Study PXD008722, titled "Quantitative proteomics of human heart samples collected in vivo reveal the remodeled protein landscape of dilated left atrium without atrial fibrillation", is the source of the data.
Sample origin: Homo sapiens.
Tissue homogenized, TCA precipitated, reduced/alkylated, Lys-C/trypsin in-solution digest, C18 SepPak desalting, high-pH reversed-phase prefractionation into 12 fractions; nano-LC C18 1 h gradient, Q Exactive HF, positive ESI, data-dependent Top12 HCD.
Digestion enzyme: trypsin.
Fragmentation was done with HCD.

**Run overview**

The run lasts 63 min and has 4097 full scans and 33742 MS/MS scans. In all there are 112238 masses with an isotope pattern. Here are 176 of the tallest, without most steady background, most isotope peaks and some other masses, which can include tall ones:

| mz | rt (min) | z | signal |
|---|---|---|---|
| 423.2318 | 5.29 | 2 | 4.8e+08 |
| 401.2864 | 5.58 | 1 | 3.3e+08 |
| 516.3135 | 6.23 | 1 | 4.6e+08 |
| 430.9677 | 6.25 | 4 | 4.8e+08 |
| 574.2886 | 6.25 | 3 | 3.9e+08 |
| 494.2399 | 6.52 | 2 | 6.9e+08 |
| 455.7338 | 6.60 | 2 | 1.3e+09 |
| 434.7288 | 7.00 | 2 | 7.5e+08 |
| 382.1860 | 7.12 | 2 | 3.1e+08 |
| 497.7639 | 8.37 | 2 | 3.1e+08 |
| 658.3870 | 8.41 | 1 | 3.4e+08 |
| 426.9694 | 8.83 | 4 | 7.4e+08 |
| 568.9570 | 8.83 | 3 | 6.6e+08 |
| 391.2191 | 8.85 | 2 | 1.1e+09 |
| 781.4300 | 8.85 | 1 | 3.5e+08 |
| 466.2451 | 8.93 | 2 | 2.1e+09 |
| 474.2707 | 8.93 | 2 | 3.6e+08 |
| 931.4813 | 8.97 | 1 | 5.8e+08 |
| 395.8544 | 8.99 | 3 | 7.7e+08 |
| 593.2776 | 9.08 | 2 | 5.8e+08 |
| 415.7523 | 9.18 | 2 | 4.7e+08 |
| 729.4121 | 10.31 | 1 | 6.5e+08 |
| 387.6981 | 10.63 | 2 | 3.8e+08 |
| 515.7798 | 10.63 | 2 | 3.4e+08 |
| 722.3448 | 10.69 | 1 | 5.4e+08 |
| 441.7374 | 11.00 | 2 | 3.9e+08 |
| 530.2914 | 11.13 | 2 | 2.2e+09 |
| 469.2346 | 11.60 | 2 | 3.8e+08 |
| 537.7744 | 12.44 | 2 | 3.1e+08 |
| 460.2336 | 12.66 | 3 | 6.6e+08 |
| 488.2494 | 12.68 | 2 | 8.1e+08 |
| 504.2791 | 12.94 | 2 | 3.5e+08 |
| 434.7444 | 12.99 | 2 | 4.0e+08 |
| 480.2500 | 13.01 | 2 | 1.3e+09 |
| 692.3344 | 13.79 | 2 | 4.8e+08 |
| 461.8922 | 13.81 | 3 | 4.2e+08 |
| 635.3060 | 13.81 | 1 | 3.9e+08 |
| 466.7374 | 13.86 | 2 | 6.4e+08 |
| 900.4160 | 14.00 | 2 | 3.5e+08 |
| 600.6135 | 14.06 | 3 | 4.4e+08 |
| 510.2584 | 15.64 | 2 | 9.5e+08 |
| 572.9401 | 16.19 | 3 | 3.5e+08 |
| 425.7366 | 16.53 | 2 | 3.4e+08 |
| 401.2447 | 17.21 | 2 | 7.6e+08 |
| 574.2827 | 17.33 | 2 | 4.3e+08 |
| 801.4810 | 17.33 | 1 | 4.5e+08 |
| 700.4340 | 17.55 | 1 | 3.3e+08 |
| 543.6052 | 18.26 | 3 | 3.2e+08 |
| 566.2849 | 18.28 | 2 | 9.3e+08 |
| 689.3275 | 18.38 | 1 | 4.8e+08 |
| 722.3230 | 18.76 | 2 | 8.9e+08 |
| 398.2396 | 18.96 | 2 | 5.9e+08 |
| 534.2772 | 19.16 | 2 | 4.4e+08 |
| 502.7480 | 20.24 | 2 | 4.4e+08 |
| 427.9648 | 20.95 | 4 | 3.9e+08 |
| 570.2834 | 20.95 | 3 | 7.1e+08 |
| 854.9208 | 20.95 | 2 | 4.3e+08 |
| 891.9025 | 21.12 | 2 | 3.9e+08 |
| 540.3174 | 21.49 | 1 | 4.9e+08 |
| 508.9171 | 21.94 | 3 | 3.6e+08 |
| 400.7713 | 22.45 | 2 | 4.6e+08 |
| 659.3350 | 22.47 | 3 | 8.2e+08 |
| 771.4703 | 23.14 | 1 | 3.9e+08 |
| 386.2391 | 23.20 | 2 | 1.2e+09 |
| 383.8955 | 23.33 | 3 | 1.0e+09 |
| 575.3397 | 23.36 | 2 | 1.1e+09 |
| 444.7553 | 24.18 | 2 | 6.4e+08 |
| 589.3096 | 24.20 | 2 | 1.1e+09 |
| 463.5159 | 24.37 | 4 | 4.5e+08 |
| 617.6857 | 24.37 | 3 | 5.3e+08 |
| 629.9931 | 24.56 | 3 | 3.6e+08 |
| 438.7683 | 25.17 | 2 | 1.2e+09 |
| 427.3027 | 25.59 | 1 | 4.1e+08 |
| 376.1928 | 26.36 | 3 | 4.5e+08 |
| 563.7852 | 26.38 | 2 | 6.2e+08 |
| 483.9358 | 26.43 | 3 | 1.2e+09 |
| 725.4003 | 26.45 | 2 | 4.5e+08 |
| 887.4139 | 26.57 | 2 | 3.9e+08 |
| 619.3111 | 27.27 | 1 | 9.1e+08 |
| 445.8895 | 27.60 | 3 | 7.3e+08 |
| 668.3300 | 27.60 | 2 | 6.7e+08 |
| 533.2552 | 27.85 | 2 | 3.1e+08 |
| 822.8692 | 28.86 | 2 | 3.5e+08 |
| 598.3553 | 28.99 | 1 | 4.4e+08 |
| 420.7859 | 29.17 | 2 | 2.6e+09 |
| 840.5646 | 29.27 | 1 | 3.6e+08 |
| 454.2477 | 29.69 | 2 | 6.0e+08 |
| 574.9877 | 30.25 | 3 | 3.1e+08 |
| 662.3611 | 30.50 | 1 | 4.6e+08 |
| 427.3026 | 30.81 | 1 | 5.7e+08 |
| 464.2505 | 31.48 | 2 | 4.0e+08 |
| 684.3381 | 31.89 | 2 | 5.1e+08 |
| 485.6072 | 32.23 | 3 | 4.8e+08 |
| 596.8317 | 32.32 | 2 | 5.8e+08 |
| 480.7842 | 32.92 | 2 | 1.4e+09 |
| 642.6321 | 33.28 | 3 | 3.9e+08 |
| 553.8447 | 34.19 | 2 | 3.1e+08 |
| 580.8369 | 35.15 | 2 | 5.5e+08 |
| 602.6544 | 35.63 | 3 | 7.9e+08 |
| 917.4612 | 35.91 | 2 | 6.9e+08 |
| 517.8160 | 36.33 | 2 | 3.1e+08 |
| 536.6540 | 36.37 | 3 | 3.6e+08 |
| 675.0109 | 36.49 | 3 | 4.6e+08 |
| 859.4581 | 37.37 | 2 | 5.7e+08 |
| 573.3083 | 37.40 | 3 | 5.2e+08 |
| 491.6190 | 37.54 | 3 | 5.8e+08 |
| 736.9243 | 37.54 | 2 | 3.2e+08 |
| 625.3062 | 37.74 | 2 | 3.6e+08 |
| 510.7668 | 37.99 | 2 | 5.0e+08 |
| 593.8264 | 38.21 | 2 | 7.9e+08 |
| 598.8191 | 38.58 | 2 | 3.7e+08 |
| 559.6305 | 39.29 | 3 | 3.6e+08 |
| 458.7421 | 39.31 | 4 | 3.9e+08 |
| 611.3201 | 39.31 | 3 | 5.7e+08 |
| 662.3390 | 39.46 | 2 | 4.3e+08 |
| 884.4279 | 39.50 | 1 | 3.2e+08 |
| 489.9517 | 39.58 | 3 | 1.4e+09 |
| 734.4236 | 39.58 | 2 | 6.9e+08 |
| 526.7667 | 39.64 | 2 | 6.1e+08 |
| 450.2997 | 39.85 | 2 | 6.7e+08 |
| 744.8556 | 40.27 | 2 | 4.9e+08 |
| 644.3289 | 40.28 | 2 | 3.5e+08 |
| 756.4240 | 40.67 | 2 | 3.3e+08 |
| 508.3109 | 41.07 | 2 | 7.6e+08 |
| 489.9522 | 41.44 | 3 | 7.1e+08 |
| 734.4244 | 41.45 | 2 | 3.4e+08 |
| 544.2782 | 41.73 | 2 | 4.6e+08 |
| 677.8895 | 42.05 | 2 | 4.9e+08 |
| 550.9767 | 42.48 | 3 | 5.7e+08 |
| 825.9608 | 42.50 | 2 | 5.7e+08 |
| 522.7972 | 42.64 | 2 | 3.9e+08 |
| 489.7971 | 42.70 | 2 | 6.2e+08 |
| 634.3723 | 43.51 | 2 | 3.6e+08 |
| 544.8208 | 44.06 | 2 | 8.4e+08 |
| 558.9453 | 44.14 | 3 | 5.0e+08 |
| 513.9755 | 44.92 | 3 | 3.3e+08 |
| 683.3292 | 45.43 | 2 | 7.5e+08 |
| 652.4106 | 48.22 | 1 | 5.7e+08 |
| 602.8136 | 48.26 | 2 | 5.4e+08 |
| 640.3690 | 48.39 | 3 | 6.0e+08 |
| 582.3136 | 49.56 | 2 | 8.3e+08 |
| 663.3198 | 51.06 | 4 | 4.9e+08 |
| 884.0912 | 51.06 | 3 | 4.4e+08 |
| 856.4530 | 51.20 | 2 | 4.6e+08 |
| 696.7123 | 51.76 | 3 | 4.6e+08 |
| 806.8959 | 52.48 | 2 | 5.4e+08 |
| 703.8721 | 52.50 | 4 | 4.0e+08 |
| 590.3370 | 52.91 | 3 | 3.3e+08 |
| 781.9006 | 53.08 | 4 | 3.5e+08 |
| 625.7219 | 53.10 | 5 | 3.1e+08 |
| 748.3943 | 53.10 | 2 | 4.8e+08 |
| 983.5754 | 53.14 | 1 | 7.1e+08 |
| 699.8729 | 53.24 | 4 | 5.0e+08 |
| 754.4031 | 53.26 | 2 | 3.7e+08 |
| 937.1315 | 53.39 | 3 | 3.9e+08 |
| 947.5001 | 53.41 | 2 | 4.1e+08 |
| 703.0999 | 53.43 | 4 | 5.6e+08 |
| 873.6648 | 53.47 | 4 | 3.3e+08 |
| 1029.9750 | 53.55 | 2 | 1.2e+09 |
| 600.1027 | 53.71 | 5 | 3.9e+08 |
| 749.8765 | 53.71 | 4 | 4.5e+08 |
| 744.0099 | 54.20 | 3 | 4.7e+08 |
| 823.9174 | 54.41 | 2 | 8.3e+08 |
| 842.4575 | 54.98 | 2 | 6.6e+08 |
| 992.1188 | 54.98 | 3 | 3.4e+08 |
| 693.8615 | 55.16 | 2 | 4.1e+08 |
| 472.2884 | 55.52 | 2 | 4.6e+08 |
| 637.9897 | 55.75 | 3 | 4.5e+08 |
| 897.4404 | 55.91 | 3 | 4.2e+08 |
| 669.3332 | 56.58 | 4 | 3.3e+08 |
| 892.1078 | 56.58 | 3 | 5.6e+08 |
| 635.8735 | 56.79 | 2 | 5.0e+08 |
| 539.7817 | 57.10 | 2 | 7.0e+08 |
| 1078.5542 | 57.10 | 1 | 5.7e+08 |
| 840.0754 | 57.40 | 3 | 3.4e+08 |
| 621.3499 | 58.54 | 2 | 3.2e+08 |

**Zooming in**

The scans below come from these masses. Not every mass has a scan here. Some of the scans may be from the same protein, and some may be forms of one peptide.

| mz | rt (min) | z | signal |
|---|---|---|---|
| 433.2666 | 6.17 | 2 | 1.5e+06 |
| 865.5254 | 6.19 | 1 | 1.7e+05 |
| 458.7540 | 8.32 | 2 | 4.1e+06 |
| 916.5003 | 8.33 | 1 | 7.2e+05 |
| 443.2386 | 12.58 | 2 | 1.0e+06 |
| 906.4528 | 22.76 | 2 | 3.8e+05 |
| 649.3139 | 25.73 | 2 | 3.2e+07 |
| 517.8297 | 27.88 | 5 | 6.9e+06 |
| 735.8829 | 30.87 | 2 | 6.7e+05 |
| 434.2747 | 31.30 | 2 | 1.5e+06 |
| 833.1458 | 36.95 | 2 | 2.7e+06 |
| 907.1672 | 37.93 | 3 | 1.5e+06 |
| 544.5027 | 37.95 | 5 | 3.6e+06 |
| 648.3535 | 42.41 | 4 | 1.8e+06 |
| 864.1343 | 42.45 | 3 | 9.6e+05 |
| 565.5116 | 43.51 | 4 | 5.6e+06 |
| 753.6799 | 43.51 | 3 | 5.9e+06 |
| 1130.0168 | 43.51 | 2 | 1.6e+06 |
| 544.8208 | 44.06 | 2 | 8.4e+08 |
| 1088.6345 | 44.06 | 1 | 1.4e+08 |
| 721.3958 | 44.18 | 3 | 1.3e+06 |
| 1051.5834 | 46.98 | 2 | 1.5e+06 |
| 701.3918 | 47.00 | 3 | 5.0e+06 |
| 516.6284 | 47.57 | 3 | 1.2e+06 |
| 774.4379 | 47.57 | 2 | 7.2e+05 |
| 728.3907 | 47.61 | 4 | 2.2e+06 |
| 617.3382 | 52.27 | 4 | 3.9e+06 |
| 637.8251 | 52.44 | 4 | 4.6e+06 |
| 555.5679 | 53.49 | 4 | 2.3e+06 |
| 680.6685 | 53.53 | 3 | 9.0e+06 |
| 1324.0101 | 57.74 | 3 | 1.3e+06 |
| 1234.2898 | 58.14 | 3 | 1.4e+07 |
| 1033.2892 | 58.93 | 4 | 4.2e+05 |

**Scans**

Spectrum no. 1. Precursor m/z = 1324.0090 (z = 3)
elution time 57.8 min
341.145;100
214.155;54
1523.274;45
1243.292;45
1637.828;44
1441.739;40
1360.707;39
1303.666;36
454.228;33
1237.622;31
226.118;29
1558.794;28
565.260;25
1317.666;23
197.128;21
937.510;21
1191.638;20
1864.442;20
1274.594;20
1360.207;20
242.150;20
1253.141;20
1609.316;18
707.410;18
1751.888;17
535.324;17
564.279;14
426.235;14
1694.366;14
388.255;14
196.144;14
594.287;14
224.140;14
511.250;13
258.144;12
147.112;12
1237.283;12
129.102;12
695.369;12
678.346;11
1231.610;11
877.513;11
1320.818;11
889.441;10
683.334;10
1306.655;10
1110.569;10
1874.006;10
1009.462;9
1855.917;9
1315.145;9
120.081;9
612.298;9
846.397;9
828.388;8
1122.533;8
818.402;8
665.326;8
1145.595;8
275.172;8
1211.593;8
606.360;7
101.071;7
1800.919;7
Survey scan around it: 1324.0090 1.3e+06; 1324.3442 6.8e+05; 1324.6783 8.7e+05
Candidates:
#1 QLPQDLGTAYYLTSQAMVDNLALRDGQEGITAFLQK as its M+1 isotope, 0.99
Ions assigned: 101.071: a1 | 120.081: imm. F | 129.102: y1-H2O | 147.112: y1 | 214.155: a2 | 224.140: b2-H2O | 226.118: internal PQ | 242.150: b2 | 258.144: y2-NH3 | 275.172: y2 | 341.145: internal PQD | 388.255: y3 | 454.228: internal LPQD | 511.250: internal PQDLG | 535.324: y4 | 564.279: b5-H2O | 565.260: b5-NH3 | 606.360: y5 | 612.298: internal PQDLGT | 678.346: b6-NH3 | 695.369: b6 | 707.410: y6 | 877.513: y8 | 937.510: y17 2+ | 1145.595: y21 2+ | 1191.638: y11 | 1243.292: y34 3+ | 1253.141: y23 2+ | 1303.666: y24 2+ | 1306.655: y12 | 1317.666: precursor-H2O 3+ | 1360.207: y25 2+ | 1360.707: y25 2+ 13C | 1441.739: y26 2+ | 1523.274: y27 2+ | 1558.794: y28 2+ | 1609.316: y29 2+ | 1637.828: y30 2+ | 1694.366: y31 2+ | 1751.888: y32 2+ | 1855.917: y34-NH3 2+ | 1864.442: y34 2+ | 1874.006: y17

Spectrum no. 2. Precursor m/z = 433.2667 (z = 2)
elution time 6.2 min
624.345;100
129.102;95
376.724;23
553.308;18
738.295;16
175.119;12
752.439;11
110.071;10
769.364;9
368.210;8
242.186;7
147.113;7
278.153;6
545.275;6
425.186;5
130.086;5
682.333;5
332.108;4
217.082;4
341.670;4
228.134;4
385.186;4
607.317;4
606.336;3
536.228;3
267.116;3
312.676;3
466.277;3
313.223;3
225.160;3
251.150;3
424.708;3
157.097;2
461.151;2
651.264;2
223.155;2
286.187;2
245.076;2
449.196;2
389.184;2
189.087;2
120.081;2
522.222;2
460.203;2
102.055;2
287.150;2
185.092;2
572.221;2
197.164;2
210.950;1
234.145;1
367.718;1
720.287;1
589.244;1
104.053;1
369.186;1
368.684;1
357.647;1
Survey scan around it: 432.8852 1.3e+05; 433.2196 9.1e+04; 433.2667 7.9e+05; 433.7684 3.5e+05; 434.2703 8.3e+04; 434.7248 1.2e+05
Candidates:
#1 LKASYKR, 0.99
Ions assigned: 175.119: y1 | 225.160: b2-NH3 | 242.186: b2 | 286.187: y2-NH3 | 312.676: y5 2+ | 313.223: b3 | 367.718: y6-H2O 2+ | 368.210: y6-NH3 2+ | 376.724: y6 2+ | 466.277: y3 | 553.308: y4 | 606.336: y5-H2O | 607.317: y5-NH3 | 624.345: y5 | 752.439: y6

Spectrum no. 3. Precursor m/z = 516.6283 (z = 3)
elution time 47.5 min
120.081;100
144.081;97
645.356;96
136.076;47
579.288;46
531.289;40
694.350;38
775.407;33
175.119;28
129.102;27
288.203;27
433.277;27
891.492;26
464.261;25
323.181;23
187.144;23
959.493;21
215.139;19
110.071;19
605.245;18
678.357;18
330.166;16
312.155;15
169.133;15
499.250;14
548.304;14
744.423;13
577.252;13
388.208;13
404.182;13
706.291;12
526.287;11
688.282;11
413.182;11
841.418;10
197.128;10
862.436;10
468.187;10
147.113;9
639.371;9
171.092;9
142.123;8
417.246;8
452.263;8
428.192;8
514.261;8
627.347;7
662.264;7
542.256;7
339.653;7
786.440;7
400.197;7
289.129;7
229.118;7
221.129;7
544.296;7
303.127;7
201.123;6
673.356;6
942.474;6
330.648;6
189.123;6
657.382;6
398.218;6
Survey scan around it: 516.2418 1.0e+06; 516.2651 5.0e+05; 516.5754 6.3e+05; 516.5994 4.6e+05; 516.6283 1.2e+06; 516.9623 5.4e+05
Candidates:
#1 LTLDTIFVPN[+0.9840]TGKK, 0.95
Ions assigned: 120.081: imm. F | 129.102: y1-H2O | 147.113: y1 | 187.144: a2 | 197.128: b2-H2O | 215.139: b2 | 312.155: internal VPN[+0.9840] | 323.181: y6 2+ | 330.166: internal TLD | 433.277: y4 | 499.250: internal PN[+0.9840]TGK | 526.287: b5-H2O | 544.296: b5 | 548.304: y5 | 627.347: y6-H2O | 639.371: b6-H2O | 645.356: y6 | 657.382: b6 | 744.423: y7 | 786.440: b7-H2O | 891.492: y8

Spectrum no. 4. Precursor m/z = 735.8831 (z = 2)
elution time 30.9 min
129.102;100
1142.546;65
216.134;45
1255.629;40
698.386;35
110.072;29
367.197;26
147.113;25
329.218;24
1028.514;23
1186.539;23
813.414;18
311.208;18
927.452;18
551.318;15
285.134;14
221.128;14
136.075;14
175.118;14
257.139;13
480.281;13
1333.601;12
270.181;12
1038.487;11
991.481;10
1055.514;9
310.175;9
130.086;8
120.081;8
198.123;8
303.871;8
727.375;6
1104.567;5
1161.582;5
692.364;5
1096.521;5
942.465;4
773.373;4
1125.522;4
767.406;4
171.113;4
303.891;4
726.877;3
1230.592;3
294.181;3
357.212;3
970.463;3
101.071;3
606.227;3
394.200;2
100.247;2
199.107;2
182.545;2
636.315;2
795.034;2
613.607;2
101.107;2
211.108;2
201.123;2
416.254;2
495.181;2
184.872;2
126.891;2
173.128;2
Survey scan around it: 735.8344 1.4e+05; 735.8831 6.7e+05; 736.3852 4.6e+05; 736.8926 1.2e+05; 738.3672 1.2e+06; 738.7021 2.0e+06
Candidates:
#1 SKLSQNN[+0.9840]FALGYK, 0.98
Ions assigned: 101.071: imm. Q | 101.107: imm. K | 120.081: imm. F | 129.102: y1-H2O | 130.086: y1-NH3 | 136.075: imm. Y | 147.113: y1 | 171.113: internal LG | 173.128: internal LS-CO | 198.123: b2-H2O | 199.107: b2-NH3 | 201.123: internal LS | 216.134: b2 | 310.175: y2 | 311.208: b3-H2O | 329.218: b3 | 367.197: y3 | 416.254: b4 | 480.281: y4 | 551.318: y5 | 692.364: y12 2+ | 698.386: y6 | 726.877: precursor-H2O 2+ | 727.375: precursor-NH3 2+ | 773.373: b7 | 813.414: y7 | 927.452: y8 | 991.481: b9 | 1038.487: y9-NH3 | 1055.514: y9 | 1104.567: b10 | 1125.522: y10-NH3 | 1142.546: y10 | 1161.582: b11 | 1255.629: y11

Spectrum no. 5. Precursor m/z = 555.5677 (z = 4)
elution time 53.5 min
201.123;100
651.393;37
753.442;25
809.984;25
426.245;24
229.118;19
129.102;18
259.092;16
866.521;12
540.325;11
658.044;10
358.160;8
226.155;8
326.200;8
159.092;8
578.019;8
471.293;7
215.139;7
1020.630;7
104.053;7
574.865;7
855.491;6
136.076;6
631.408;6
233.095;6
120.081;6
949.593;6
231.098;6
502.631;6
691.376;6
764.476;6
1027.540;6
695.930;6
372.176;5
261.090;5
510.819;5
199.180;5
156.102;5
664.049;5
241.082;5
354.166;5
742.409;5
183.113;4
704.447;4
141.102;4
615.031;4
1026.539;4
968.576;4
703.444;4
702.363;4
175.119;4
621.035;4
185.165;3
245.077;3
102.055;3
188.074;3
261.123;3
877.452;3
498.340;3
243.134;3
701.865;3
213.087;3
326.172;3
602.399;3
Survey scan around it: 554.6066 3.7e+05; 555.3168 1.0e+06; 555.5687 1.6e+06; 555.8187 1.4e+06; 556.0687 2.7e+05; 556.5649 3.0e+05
Candidates:
#1 DIEEIIDELKAGKIPKPGPR as its M+1 isotope, 0.99
Ions assigned: 102.055: imm. E | 175.119: y1 | 201.123: a2 | 215.139: internal IE-CO | 226.155: internal PK | 229.118: b2 | 231.098: internal EE-CO | 241.082: internal EE-H2O | 243.134: internal IE | 245.077: internal DE | 259.092: internal EE | 326.200: y6 2+ | 354.166: internal IEE-H2O | 358.160: b3 | 372.176: internal IEE | 426.245: y4 | 502.631: y14 3+ | 510.819: y10 2+ | 540.325: y15 3+ | 574.865: y11 2+ | 578.019: y16 3+ | 621.035: y17 3+ | 631.408: y12 2+ | 651.393: y6 | 664.049: y18 3+ | 695.930: y13 2+ | 753.442: y14 2+ | 764.476: y7 | 809.984: y15 2+ | 866.521: y16 2+ | 949.593: y9 | 1020.630: y10

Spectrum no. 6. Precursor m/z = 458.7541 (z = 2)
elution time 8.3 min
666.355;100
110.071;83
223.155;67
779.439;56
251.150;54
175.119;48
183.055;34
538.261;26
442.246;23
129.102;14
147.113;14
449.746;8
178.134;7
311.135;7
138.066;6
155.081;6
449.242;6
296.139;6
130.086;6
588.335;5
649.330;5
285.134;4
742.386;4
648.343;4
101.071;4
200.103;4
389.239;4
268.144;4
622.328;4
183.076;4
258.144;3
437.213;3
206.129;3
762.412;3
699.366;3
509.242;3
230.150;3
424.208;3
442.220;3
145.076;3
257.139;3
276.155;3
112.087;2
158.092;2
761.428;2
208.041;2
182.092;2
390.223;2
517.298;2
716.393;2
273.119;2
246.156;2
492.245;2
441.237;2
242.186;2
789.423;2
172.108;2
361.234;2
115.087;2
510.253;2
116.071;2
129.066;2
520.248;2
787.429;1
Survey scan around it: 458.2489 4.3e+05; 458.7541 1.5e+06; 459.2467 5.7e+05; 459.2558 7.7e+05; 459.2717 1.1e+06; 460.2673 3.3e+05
Candidates:
#1 HLKTFDR, 0.99
Ions assigned: 110.071: imm. H | 112.087: imm. R-NH3 | 158.092: y1-NH3 | 175.119: y1 | 223.155: a2 | 230.150: internal KT | 242.186: internal LK | 251.150: b2 | 273.119: y2-NH3 | 361.234: b3-H2O | 390.223: y6 2+ | 437.213: y3 | 449.746: precursor-H2O 2+ | 492.245: internal KTFD | 520.248: y4-H2O | 538.261: y4 | 648.343: y5-H2O | 649.330: y5-NH3 | 666.355: y5 | 742.386: b6 | 761.428: y6-H2O | 762.412: y6-NH3 | 779.439: y6

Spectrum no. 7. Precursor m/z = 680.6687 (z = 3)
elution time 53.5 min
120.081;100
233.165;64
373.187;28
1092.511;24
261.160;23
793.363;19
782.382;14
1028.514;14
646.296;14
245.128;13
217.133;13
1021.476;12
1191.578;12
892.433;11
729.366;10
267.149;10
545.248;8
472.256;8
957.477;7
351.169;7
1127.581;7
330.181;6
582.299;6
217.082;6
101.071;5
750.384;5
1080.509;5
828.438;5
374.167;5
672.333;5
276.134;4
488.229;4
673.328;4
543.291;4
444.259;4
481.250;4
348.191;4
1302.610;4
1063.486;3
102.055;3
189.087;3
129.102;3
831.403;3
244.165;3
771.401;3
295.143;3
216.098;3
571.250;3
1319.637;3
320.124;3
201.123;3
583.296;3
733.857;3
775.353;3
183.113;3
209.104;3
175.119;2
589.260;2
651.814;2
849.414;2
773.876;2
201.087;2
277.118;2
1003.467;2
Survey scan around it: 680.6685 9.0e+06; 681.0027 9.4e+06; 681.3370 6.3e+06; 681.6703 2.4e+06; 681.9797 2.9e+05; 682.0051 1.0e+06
Candidates:
#1 FLSQ[+0.9840]PFQVAEVFTGHM[+15.9949]GK, 0.98
Ions assigned: 101.071: imm. Q | 102.055: imm. E | 120.081: imm. F | 129.102: y1-H2O | 183.113: internal LS-H2O | 189.087: internal SQ[+0.9840]-CO | 201.087: internal AE | 201.123: internal LS | 217.082: internal SQ[+0.9840] | 217.133: internal PF-CO | 233.165: a2 | 245.128: internal PF | 261.160: b2 | 276.134: internal FQ | 330.181: b3-H2O | 348.191: b3 | 351.169: y3 | 373.187: internal PFQ | 472.256: internal PFQV | 481.250: y5-CH4SO | 488.229: y4 | 543.291: internal PFQVA | 545.248: y5 | 582.299: y6-CH4SO | 646.296: y6 | 651.814: y12-NH3 2+ | 672.333: internal PFQVAE | 729.366: y7-CH4SO | 733.857: y13 2+ | 750.384: y14-CH4SO 2+ | 773.876: y14-NH3 2+ | 775.353: y7-H2O | 782.382: y14 2+ | 793.363: y7 | 828.438: y8-CH4SO | 831.403: b7-H2O | 849.414: b7 | 892.433: y8 | 957.477: y9-CH4SO | 1003.467: y9-H2O | 1021.476: y9 | 1028.514: y10-CH4SO | 1092.511: y10 | 1127.581: y11-CH4SO | 1191.578: y11 | 1302.610: y12-NH3 | 1319.637: y12

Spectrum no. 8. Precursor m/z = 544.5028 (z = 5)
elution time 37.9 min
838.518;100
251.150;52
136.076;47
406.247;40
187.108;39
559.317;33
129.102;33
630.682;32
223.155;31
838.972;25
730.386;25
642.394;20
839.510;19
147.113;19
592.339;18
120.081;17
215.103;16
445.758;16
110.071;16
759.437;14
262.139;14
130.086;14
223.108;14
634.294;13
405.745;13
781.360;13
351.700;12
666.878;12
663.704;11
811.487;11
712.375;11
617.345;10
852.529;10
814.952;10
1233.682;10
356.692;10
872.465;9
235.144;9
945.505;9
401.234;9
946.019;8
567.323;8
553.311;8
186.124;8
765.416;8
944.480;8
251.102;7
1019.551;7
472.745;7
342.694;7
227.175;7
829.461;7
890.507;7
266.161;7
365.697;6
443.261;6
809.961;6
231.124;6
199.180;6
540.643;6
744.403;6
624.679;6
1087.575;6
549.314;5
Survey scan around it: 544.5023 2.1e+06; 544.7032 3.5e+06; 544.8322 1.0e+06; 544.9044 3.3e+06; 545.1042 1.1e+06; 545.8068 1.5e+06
Candidates:
#1 KHTLSYVDVGTGKVTLEYRPVIDK, 0.99
Ions assigned: 110.071: imm. H | 129.102: y1-H2O | 130.086: y1-NH3 | 136.076: imm. Y | 147.113: y1 | 262.139: y2 | 266.161: b2 | 356.692: b6-H2O 2+ | 365.697: b6 2+ | 445.758: y7 2+ | 472.745: b8 2+ | 549.314: b5-H2O | 559.317: y15 3+ | 567.323: b5 | 592.339: y16 3+ | 617.345: y10 2+ | 630.682: y17 3+ | 663.704: y18 3+ | 666.878: y11 2+ | 712.375: b6-H2O | 730.386: b6 | 759.437: y13 2+ | 809.961: y14 2+ | 829.461: b7 | 890.507: y7 | 944.480: b8 | 1019.551: y8 | 1233.682: y10

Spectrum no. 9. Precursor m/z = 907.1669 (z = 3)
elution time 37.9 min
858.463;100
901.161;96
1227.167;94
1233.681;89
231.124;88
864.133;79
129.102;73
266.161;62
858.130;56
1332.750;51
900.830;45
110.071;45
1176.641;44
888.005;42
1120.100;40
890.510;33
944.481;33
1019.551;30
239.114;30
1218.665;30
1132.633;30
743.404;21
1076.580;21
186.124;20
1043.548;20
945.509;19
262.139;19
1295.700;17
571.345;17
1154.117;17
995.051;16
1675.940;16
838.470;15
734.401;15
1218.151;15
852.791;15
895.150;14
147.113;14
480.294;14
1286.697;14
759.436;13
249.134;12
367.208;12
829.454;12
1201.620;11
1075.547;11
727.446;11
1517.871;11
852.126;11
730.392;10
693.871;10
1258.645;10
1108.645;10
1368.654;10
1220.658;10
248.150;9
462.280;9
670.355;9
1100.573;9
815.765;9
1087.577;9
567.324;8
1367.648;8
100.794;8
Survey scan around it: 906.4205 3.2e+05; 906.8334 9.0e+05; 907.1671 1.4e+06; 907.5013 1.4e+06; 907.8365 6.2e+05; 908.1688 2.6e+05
Candidates:
#1 KHTLSYVDVGTGKVTLEYRPVIDK as its M+1 isotope, 0.99
Ions assigned: 110.071: imm. H | 129.102: y1-H2O | 147.113: y1 | 186.124: internal GK | 239.114: internal HT | 248.150: b2-H2O | 249.134: b2-NH3 | 262.139: y2 | 266.161: b2 | 367.208: b3 | 462.280: b4-H2O | 480.294: b4 | 567.324: b5 | 571.345: y5 | 693.871: b13 2+ | 727.446: y6 | 730.392: b6 | 734.401: b14-H2O 2+ | 743.404: b14 2+ | 759.436: y13 2+ | 829.454: b7 | 838.470: y15 2+ | 864.133: y23 3+ | 888.005: y16 2+ | 890.510: y7 | 900.830: precursor-H2O 3+ | 901.161: precursor-NH3 3+ | 944.481: b8 | 995.051: y18 2+ | 1019.551: y8 | 1043.548: b9 | 1076.580: y19 2+ | 1100.573: b10 | 1120.100: y20 2+ | 1132.633: y9 | 1176.641: y21 2+ | 1201.620: b11 | 1218.151: y22-H2O 2+ | 1220.658: b22-NH3 2+ | 1227.167: y22 2+ | 1233.681: y10 | 1258.645: b12 | 1286.697: b23 2+ | 1295.700: y23 2+ | 1332.750: y11 | 1517.871: y13 | 1675.940: y15

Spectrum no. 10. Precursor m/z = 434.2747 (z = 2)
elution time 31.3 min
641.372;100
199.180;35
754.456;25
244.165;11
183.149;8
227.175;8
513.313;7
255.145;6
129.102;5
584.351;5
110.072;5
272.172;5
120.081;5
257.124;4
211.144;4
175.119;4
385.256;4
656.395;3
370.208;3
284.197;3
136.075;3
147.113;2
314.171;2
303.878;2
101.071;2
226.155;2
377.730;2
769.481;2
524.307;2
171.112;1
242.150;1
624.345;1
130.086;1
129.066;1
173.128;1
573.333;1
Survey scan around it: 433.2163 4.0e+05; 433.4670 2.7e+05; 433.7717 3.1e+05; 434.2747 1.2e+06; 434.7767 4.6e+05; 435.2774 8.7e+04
Candidates:
#1 ILGAQLPR, 0.99
Ions assigned: 101.071: imm. Q | 129.066: internal GA | 171.112: internal LG | 175.119: y1 | 183.149: internal LP-CO | 199.180: a2 | 211.144: internal LP | 227.175: b2 | 242.150: internal QL | 255.145: y2-NH3 | 257.124: internal GAQ | 272.172: y2 | 284.197: b3 | 370.208: internal LGAQ | 377.730: y7 2+ | 385.256: y3 | 513.313: y4 | 584.351: y5 | 624.345: y6-NH3 | 641.372: y6 | 754.456: y7

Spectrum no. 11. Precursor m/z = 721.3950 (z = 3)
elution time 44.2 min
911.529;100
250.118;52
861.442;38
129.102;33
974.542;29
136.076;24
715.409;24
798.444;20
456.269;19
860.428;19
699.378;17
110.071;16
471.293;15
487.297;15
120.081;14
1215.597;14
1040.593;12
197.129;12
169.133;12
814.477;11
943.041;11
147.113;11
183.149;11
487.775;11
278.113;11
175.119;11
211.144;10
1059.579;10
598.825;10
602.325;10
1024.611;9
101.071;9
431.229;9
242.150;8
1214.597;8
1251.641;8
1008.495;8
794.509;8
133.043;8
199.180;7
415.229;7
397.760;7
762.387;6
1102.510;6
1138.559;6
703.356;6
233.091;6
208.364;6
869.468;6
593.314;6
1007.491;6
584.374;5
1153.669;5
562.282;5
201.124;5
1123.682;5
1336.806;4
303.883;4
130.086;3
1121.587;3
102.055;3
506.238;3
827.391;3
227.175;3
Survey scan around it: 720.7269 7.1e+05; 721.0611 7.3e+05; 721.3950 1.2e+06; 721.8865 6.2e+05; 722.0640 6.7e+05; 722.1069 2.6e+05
Candidates:
#1 NYPEGHKAAAVLPVLDLAQR, 0.99
Ions assigned: 101.071: imm. Q | 102.055: imm. E | 110.071: imm. H | 136.076: imm. Y | 169.133: internal PV-CO | 175.119: y1 | 183.149: internal LP-CO | 197.129: internal PV | 211.144: internal LP | 242.150: internal AAV | 250.118: a2 | 278.113: b2 | 456.269: y8 2+ | 487.297: y4 | 602.325: y5 | 715.409: y6 | 814.477: y7 | 911.529: y8 | 943.041: y18 2+ | 1024.611: y9 | 1123.682: y10 | 1138.559: b11 | 1251.641: b12

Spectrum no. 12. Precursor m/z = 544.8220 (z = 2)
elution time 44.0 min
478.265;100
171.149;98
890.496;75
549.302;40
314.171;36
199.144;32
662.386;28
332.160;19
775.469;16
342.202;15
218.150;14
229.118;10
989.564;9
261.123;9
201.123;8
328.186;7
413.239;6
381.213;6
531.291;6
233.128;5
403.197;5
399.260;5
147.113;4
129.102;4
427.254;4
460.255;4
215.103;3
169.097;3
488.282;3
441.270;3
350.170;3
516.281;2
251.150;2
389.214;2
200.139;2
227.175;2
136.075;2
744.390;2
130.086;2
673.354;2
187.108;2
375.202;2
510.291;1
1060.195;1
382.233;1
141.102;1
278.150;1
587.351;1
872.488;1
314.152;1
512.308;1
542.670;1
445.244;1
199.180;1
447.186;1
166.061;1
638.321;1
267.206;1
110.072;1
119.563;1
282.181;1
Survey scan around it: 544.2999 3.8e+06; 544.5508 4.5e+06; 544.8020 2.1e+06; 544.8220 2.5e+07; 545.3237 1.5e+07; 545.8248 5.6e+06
Candidates:
#1 VVDLLAPYAK, 0.99
Ions assigned: 129.102: y1-H2O | 130.086: y1-NH3 | 136.075: imm. Y | 141.102: internal AP-CO | 147.113: y1 | 169.097: internal AP | 171.149: a2 | 187.108: internal VD-CO | 199.144: b2 | 199.180: internal LL-CO | 200.139: y2-H2O | 201.123: y2-NH3 | 215.103: internal VD | 218.150: y2 | 227.175: internal LL | 229.118: internal DL | 233.128: internal PY-CO | 261.123: internal PY | 282.181: internal LAP | 314.171: b3 | 328.186: internal VDL | 332.160: internal APY | 342.202: internal DLL | 381.213: y3 | 399.260: a4 | 403.197: internal APYA | 413.239: internal DLLA | 427.254: b4 | 441.270: internal VDLL | 445.244: internal LAPY | 460.255: y4-H2O | 478.265: y4 | 549.302: y5 | 662.386: y6 | 775.469: y7 | 872.488: y8-H2O | 890.496: y8 | 989.564: y9

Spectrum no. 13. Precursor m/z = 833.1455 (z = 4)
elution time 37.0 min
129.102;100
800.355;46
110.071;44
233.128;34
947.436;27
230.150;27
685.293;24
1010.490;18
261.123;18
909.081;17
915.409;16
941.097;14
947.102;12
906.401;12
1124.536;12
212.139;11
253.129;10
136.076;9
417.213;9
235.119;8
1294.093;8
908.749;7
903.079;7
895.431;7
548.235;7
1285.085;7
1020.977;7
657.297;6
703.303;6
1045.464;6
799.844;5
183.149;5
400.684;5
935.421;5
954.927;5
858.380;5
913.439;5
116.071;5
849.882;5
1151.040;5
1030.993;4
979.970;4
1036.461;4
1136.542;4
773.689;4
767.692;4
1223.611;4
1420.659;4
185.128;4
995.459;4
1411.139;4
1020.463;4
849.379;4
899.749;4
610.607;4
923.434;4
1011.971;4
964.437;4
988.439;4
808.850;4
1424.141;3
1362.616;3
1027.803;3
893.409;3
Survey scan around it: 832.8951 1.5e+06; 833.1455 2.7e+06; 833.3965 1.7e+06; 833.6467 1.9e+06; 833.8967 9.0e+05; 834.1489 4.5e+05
Candidates: none found

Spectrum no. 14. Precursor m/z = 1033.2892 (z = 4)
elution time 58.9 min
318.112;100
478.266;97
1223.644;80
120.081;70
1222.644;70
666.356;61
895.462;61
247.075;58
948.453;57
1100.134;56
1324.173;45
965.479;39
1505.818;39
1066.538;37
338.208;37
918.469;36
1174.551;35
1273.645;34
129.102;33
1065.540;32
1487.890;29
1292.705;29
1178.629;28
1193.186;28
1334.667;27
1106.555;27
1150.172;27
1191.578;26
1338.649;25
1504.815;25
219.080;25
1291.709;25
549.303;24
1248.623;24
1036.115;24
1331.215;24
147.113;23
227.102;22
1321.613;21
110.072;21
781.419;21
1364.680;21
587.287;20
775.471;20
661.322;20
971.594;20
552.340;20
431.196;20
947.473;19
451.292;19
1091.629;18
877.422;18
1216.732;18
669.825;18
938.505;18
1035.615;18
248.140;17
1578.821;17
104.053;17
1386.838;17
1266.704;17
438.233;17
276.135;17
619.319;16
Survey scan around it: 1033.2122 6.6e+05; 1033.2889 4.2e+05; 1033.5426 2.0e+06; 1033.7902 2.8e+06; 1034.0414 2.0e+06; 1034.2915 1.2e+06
Relative to scan 12, the neutral mass is about 3041.50 Da heavier. The peaks in common include that scan's y1, y4, y5 and y7.
Candidates:
#1 QFAPIHAEAPEFMEM[+15.9949]SVEQEILVTGIKVVDLLAPYAK, 0.90
#2 QFAPIHAEAPEFM[+15.9949]EMSVEQEILVTGIKVVDLLAPYAK, 0.05
The site of the modification is ambiguous.
Ions assigned for the first candidate: 104.053: imm. M | 110.072: imm. H | 120.081: imm. F | 129.102: y1-H2O | 147.113: y1 | 227.102: internal PE | 248.140: a2 | 276.135: b2 | 478.266: y4 | 549.303: y5 | 587.287: b11-H2O 2+ | 619.319: internal PIHAEA | 669.825: b12 2+ | 775.471: y7 | 877.422: b8-NH3 | 947.473: b9-H2O | 948.453: b9-NH3 | 965.479: b9 | 971.594: y18 2+ | 1035.615: y19 2+ | 1036.115: y19 2+ 13C | 1091.629: y20-NH3 2+ | 1100.134: y20 2+ | 1174.551: b11-NH3 | 1191.578: b11 | 1193.186: y22 2+ | 1216.732: y11 | 1266.704: y23 2+ | 1321.613: b12-NH3 | 1331.215: y24 2+ | 1338.649: b12 | 1386.838: y13 | 1487.890: y14

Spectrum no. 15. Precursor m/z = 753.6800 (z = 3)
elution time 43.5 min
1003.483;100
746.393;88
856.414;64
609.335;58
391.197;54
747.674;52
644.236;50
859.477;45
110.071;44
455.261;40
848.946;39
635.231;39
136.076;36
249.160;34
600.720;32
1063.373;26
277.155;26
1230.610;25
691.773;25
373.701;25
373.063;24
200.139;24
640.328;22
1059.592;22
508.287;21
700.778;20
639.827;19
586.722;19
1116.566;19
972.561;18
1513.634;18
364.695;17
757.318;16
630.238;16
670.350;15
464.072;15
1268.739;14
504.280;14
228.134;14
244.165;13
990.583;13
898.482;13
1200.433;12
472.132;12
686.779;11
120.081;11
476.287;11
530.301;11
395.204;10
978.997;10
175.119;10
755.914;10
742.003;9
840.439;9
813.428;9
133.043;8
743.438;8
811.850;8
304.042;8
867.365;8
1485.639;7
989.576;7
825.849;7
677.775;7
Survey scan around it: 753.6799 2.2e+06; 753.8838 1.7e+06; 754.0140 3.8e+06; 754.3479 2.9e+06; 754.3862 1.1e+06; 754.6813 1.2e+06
Candidates:
#1 C[+39.9949]C[+57.0215]C[+57.0215]VADRTGHSLLHTLYGR, 0.90
Ions assigned: 110.071: imm. H | 133.043: imm. C(cam) | 136.076: imm. Y | 175.119: y1 | 249.160: internal LY-CO | 277.155: internal LY | 304.042: b2 | 364.695: y6-H2O 2+ | 373.701: y6 2+ | 395.204: y3 | 464.072: b3 | 508.287: y4 | 530.301: y9 2+ | 600.720: b10 2+ | 609.335: y5 | 635.231: b11-H2O 2+ | 644.236: b11 2+ | 691.773: b12-H2O 2+ | 700.778: b12 2+ | 746.393: y6 | 747.674: precursor-H2O 3+ | 755.914: y13 2+ | 757.318: b13 2+ | 813.428: y14 2+ | 825.849: b14 2+ | 840.439: y15-NH3 2+ | 848.946: y15 2+ | 859.477: y7 | 867.365: b15-H2O 2+ | 898.482: y16 2+ | 972.561: y8 | 1059.592: y9 | 1063.373: b9 | 1200.433: b10 | 1485.639: a13 | 1513.634: b13

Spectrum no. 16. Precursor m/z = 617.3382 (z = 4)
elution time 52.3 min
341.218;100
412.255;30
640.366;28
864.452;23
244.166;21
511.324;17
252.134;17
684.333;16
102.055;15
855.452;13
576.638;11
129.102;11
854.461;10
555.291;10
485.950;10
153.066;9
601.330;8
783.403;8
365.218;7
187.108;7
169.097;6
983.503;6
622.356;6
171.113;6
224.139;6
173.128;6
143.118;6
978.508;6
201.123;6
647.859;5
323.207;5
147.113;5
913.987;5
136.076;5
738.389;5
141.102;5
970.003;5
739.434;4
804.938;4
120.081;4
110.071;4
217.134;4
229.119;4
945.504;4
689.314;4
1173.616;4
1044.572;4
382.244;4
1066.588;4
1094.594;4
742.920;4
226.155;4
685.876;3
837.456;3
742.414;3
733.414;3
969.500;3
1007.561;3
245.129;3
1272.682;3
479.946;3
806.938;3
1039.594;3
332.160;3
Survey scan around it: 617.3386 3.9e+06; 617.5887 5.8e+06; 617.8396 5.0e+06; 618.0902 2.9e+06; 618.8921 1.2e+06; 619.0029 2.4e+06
Candidates: unassigned
A peptide near this m/z would explain some peaks: AGLGSGLSLSGLVHPELSR/3 at m/z 617.34, with 601.330: y5 | 738.389: y6 | 837.456: y7 | 1007.561: y9 | 1094.594: y10

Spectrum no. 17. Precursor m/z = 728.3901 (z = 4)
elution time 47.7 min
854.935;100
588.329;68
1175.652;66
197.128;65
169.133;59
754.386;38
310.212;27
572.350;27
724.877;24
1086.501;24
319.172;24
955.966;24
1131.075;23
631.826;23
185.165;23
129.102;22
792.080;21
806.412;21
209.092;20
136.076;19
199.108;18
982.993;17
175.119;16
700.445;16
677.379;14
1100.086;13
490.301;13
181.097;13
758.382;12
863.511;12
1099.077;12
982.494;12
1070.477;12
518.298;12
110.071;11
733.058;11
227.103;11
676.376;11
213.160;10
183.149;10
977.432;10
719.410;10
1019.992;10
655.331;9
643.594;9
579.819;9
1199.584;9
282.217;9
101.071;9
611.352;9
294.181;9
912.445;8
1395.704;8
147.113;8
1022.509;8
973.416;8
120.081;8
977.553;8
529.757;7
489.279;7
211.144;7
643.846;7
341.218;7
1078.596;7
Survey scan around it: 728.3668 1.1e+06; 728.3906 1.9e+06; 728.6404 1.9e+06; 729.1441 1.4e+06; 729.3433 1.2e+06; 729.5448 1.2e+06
Candidates:
#1 EPIPVLPTVHYNM[+15.9949]GGIPTNYKGQVLR as its M+1 isotope, 0.90
Ions assigned: 101.071: imm. Q | 110.071: imm. H | 136.076: imm. Y | 175.119: y1 | 199.108: a2 | 209.092: b2-H2O | 227.103: b2 | 310.212: internal IPV | 341.218: internal QVL | 489.279: y8 2+ | 518.298: b5-H2O | 572.350: y5 | 579.819: y10-NH3 2+ | 588.329: y10 2+ | 655.331: y17 3+ | 700.445: y6 | 754.386: b13 2+ | 792.080: y21 3+ | 863.511: y7 | 977.553: y8 | 982.494: y17 2+ | 982.993: y17 2+ 13C | 1078.596: y9 | 1099.077: y20-CH4SO 2+ | 1131.075: y20 2+ | 1175.652: y10

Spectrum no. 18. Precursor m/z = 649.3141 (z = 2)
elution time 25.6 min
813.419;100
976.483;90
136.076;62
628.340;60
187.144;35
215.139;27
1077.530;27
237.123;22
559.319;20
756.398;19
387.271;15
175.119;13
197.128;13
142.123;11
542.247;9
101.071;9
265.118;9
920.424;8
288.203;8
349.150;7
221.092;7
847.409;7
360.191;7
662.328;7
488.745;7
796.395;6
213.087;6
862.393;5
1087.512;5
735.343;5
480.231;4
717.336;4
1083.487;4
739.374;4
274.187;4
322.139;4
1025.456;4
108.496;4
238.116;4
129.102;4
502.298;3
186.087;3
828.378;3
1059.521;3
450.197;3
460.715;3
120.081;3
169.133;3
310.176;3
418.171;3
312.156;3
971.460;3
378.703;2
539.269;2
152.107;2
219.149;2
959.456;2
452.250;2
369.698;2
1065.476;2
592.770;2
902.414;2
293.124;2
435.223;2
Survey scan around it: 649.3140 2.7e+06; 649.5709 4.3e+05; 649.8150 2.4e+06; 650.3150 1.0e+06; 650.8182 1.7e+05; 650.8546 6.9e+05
Candidates: unassigned

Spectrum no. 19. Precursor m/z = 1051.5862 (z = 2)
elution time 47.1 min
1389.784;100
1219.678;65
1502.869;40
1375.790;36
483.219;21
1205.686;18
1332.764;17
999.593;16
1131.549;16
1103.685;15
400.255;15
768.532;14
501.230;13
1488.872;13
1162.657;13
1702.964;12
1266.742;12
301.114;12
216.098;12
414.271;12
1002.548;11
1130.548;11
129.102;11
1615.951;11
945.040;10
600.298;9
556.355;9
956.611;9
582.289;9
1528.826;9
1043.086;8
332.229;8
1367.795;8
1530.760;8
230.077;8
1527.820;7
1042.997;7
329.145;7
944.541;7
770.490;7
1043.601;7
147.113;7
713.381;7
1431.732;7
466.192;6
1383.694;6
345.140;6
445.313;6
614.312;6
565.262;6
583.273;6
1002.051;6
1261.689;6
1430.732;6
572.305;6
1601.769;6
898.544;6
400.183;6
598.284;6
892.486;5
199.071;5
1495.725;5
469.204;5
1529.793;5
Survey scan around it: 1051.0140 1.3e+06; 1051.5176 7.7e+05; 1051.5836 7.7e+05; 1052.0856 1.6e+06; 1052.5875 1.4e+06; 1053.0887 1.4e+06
Candidates:
#1 VN[+0.9840]NASLIGLGYTQTLRPGVK, 0.85
#2 VNN[+0.9840]ASLIGLGYTQTLRPGVK, 0.15
The site of the modification is ambiguous.
Ions assigned for the first candidate: 129.102: y1-H2O | 147.113: y1 | 230.077: internal N[+0.9840]N | 301.114: internal N[+0.9840]NA | 329.145: b3 | 400.183: b4 | 400.255: y4 | 469.204: b5-H2O | 556.355: y5 | 572.305: a6 | 582.289: b6-H2O | 583.273: b6-NH3 | 600.298: b6 | 713.381: b7 | 770.490: y7 | 898.544: y8 | 944.541: y18 2+ | 945.040: y18 2+ 13C | 999.593: y9 | 1002.051: y19 2+ | 1002.548: y19 2+ 13C | 1162.657: y10 | 1219.678: y11 | 1332.764: y12 | 1389.784: y13 | 1502.869: y14 | 1529.793: b15-NH3 | 1615.951: y15

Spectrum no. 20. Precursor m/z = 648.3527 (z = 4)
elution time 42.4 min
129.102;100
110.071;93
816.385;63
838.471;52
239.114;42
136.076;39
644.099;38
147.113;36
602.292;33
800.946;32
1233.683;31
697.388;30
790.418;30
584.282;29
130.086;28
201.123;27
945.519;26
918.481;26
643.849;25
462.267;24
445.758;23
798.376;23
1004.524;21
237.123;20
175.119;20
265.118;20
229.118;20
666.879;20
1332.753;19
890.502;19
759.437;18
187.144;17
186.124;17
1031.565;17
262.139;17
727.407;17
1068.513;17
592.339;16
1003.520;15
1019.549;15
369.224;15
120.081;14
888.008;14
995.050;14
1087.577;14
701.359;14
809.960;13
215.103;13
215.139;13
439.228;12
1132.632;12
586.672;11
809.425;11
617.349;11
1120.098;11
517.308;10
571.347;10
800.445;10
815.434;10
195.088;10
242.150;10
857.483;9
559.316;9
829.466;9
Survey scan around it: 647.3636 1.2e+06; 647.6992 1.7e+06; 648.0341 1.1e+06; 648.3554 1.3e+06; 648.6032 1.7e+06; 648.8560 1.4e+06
Against scan 8, this peptide measures about 128.10 Da lighter. Recurring here: scan 8's y8, y10, y10 2+, y11 2+, y13 2+, y14 2+, y15 3+ and y16 3+. Moved by the same mass: that scan's b5 to 439.228 (b4 here), b6 to 602.292 (b5 here), b7 to 701.359 (b6 here), b8 to 816.385 (b7 here).
Candidates:
#1 HTLSYVDVGTGKVTLEYRPVIDK, 0.99
Ions assigned: 110.071: imm. H | 129.102: y1-H2O | 130.086: y1-NH3 | 136.076: imm. Y | 147.113: y1 | 186.124: internal GK | 187.144: internal TL-CO | 201.123: internal LS | 215.103: internal VD | 215.139: internal TL | 229.118: internal ID | 239.114: b2 | 262.139: y2 | 439.228: b4 | 445.758: y7 2+ | 559.316: y15 3+ | 571.347: y5 | 584.282: b5-H2O | 592.339: y16 3+ | 602.292: b5 | 617.349: y10 2+ | 643.849: precursor-H2O 4+ | 644.099: precursor-NH3 4+ | 666.879: y11 2+ | 701.359: b6 | 759.437: y13 2+ | 798.376: b7-H2O | 809.960: y14 2+ | 815.434: b22 3+ | 816.385: b7 | 829.466: y15-H2O 2+ | 838.471: y15 2+ | 888.008: y16 2+ | 890.502: y7 | 945.519: y17 2+ | 995.050: y18 2+ | 1019.549: y8 | 1120.098: y20 2+ | 1132.632: y9 | 1233.683: y10 | 1332.753: y11

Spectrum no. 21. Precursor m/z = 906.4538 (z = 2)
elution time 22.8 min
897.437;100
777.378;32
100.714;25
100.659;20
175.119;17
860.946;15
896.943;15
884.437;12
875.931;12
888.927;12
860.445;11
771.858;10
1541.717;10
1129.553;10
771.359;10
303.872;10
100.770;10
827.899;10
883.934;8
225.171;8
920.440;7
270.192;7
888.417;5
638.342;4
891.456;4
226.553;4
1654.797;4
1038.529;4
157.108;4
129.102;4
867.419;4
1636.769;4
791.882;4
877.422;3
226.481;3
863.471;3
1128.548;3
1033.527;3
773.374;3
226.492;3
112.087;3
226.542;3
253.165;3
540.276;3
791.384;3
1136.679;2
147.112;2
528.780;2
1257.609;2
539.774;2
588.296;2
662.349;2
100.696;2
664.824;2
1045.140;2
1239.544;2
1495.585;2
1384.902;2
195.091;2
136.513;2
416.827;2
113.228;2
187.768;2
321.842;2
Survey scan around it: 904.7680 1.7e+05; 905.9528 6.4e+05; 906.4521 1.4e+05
Candidates:
#1 RLPC[+57.0215]NHIFHTSC[+57.0215]LR as its M+1 isotope, 0.99
Ions assigned: 112.087: imm. R-NH3 | 157.108: y1-H2O | 175.119: y1 | 253.165: b2-NH3 | 270.192: b2 | 588.296: b9 2+ | 771.359: y12 2+ | 771.858: y12 2+ 13C | 773.374: y6 | 827.899: y13 2+ | 863.471: a7 | 891.456: b7 | 896.943: precursor-H2O 2+ | 897.437: precursor-NH3 2+ | 920.440: y7 | 1033.527: y8 | 1038.529: b8 | 1541.717: y12 | 1636.769: b13 | 1654.797: y13

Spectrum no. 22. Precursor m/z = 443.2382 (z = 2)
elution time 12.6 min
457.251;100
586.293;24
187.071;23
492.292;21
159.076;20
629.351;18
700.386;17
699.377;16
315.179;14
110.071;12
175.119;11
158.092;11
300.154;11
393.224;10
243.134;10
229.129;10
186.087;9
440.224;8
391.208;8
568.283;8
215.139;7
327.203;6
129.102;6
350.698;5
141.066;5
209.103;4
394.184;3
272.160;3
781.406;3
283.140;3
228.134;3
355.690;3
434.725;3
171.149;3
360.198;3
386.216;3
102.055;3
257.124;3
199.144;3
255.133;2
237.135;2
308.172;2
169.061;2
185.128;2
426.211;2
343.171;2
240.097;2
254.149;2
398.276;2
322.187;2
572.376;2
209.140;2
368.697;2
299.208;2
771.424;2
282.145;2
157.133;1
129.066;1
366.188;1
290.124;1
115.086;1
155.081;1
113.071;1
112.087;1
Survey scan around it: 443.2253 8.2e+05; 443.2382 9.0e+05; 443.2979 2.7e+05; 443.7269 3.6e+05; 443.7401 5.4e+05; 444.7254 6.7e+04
Candidates:
#1 NAAHVAFR, 0.99
Ions assigned: 110.071: imm. H | 112.087: imm. R-NH3 | 158.092: a2 | 169.061: b2-NH3 | 175.119: y1 | 186.087: b2 | 229.129: a3 | 240.097: b3-NH3 | 257.124: b3 | 308.172: internal AHV | 315.179: y5 2+ | 322.187: y2 | 350.698: y6 2+ | 366.188: a4 | 386.216: y7 2+ | 393.224: y3 | 394.184: b4 | 434.725: precursor-NH3 2+ | 492.292: y4 | 629.351: y5 | 700.386: y6 | 771.424: y7
Probable second peptide in the scan: DALEPGQR/2 at m/z 443.23, with 187.071: b2 | 300.154: b3 | 360.198: y3 | 457.251: y4 | 586.293: y5 | 699.377: y6

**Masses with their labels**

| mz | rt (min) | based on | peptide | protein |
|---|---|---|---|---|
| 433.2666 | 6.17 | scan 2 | LKASYKR | VDAC3 |
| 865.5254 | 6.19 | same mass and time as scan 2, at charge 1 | LKASYKR | VDAC3 |
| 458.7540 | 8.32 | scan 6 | HLKTFDR | SDHA |
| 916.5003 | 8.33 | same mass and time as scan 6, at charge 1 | HLKTFDR | SDHA |
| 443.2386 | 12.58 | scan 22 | NAAHVAFR | PYROXD2 |
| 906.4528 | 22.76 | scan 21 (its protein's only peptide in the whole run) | RLPC[+57.0215]NHIFHTSC[+57.0215]LR as its M+1 isotope | SYVN1 (rests on one peptide) |
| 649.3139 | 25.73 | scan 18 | unknown | - |
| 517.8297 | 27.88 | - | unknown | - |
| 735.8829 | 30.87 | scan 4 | SKLSQNN[+0.9840]FALGYK | VDAC3 |
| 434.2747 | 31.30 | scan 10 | ILGAQLPR | PYROXD2 |
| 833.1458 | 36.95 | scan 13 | unknown | - |
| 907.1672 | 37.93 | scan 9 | KHTLSYVDVGTGKVTLEYRPVIDK as its M+1 isotope | SDHA |
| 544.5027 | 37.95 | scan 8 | KHTLSYVDVGTGKVTLEYRPVIDK | SDHA |
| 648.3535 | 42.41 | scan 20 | HTLSYVDVGTGKVTLEYRPVIDK | SDHA |
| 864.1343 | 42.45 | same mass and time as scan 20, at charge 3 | HTLSYVDVGTGKVTLEYRPVIDK | SDHA |
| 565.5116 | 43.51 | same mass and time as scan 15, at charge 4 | C[+39.9949]C[+57.0215]C[+57.0215]VADRTGHSLLHTLYGR | SDHA |
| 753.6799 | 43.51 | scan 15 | C[+39.9949]C[+57.0215]C[+57.0215]VADRTGHSLLHTLYGR | SDHA |
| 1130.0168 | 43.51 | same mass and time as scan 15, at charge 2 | C[+39.9949]C[+57.0215]C[+57.0215]VADRTGHSLLHTLYGR | SDHA |
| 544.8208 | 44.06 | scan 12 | VVDLLAPYAK | ATP5F1B |
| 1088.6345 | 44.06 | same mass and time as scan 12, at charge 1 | VVDLLAPYAK | ATP5F1B |
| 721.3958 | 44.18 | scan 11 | NYPEGHKAAAVLPVLDLAQR | NDUFV2 |
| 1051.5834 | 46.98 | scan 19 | VN[+0.9840]NASLIGLGYTQTLRPGVK (site uncertain) | VDAC3 |
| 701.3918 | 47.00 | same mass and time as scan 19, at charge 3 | VN[+0.9840]NASLIGLGYTQTLRPGVK (site uncertain) | VDAC3 |
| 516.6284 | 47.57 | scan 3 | LTLDTIFVPN[+0.9840]TGKK | VDAC3 |
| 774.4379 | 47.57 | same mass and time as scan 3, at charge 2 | LTLDTIFVPN[+0.9840]TGKK | VDAC3 |
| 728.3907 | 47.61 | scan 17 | EPIPVLPTVHYNM[+15.9949]GGIPTNYKGQVLR as its M+1 isotope | SDHA |
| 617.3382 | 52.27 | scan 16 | unknown | - |
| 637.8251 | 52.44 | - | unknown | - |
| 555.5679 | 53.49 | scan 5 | DIEEIIDELKAGKIPKPGPR as its M+1 isotope | NDUFV2 |
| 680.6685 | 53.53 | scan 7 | FLSQ[+0.9840]PFQVAEVFTGHM[+15.9949]GK | ATP5F1B |
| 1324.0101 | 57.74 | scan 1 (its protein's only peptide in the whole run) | QLPQDLGTAYYLTSQAMVDNLALRDGQEGITAFLQK as its M+1 isotope | ECHDC3 (rests on one peptide) |
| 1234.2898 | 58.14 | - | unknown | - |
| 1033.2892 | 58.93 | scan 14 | QFAPIHAEAPEFMEM[+15.9949]SVEQEILVTGIKVVDLLAPYAK (site uncertain) | ATP5F1B |

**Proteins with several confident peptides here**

- Scans 2, 3, 4 and 19: 4 peptides of Non-selective voltage-gated ion channel VDAC3 (VDAC3, Q9Y277). These scans cover residues 97-110, 114-120, 162-174 and 237-256 of its 283 residues.
- Scans 5 and 11: 2 peptides of NADH dehydrogenase [ubiquinone] flavoprotein 2, mitochondrial (NDUFV2, P19404). These scans cover residues 69-88 and 200-219 of its 249 residues.
- Scans 6, 8, 9, 15, 17 and 20: 5 peptides of Succinate dehydrogenase [ubiquinone] flavoprotein subunit, mitochondrial (SDHA, P31040). These scans cover residues 189-207, 398-423, 548-554 and 624-647 of its 664 residues.
- Scans 7, 12 and 14: 3 peptides of ATP synthase F(1) complex subunit beta, mitochondrial (ATP5F1B, P06576). These scans cover residues 162-198 and 463-480 of its 529 residues.
- Scans 10 and 22: 2 peptides of Pyridine nucleotide-disulfide oxidoreductase domain-containing protein 2 (PYROXD2, Q8N2H3). These scans cover residues 211-218 and 569-576 of its 581 residues.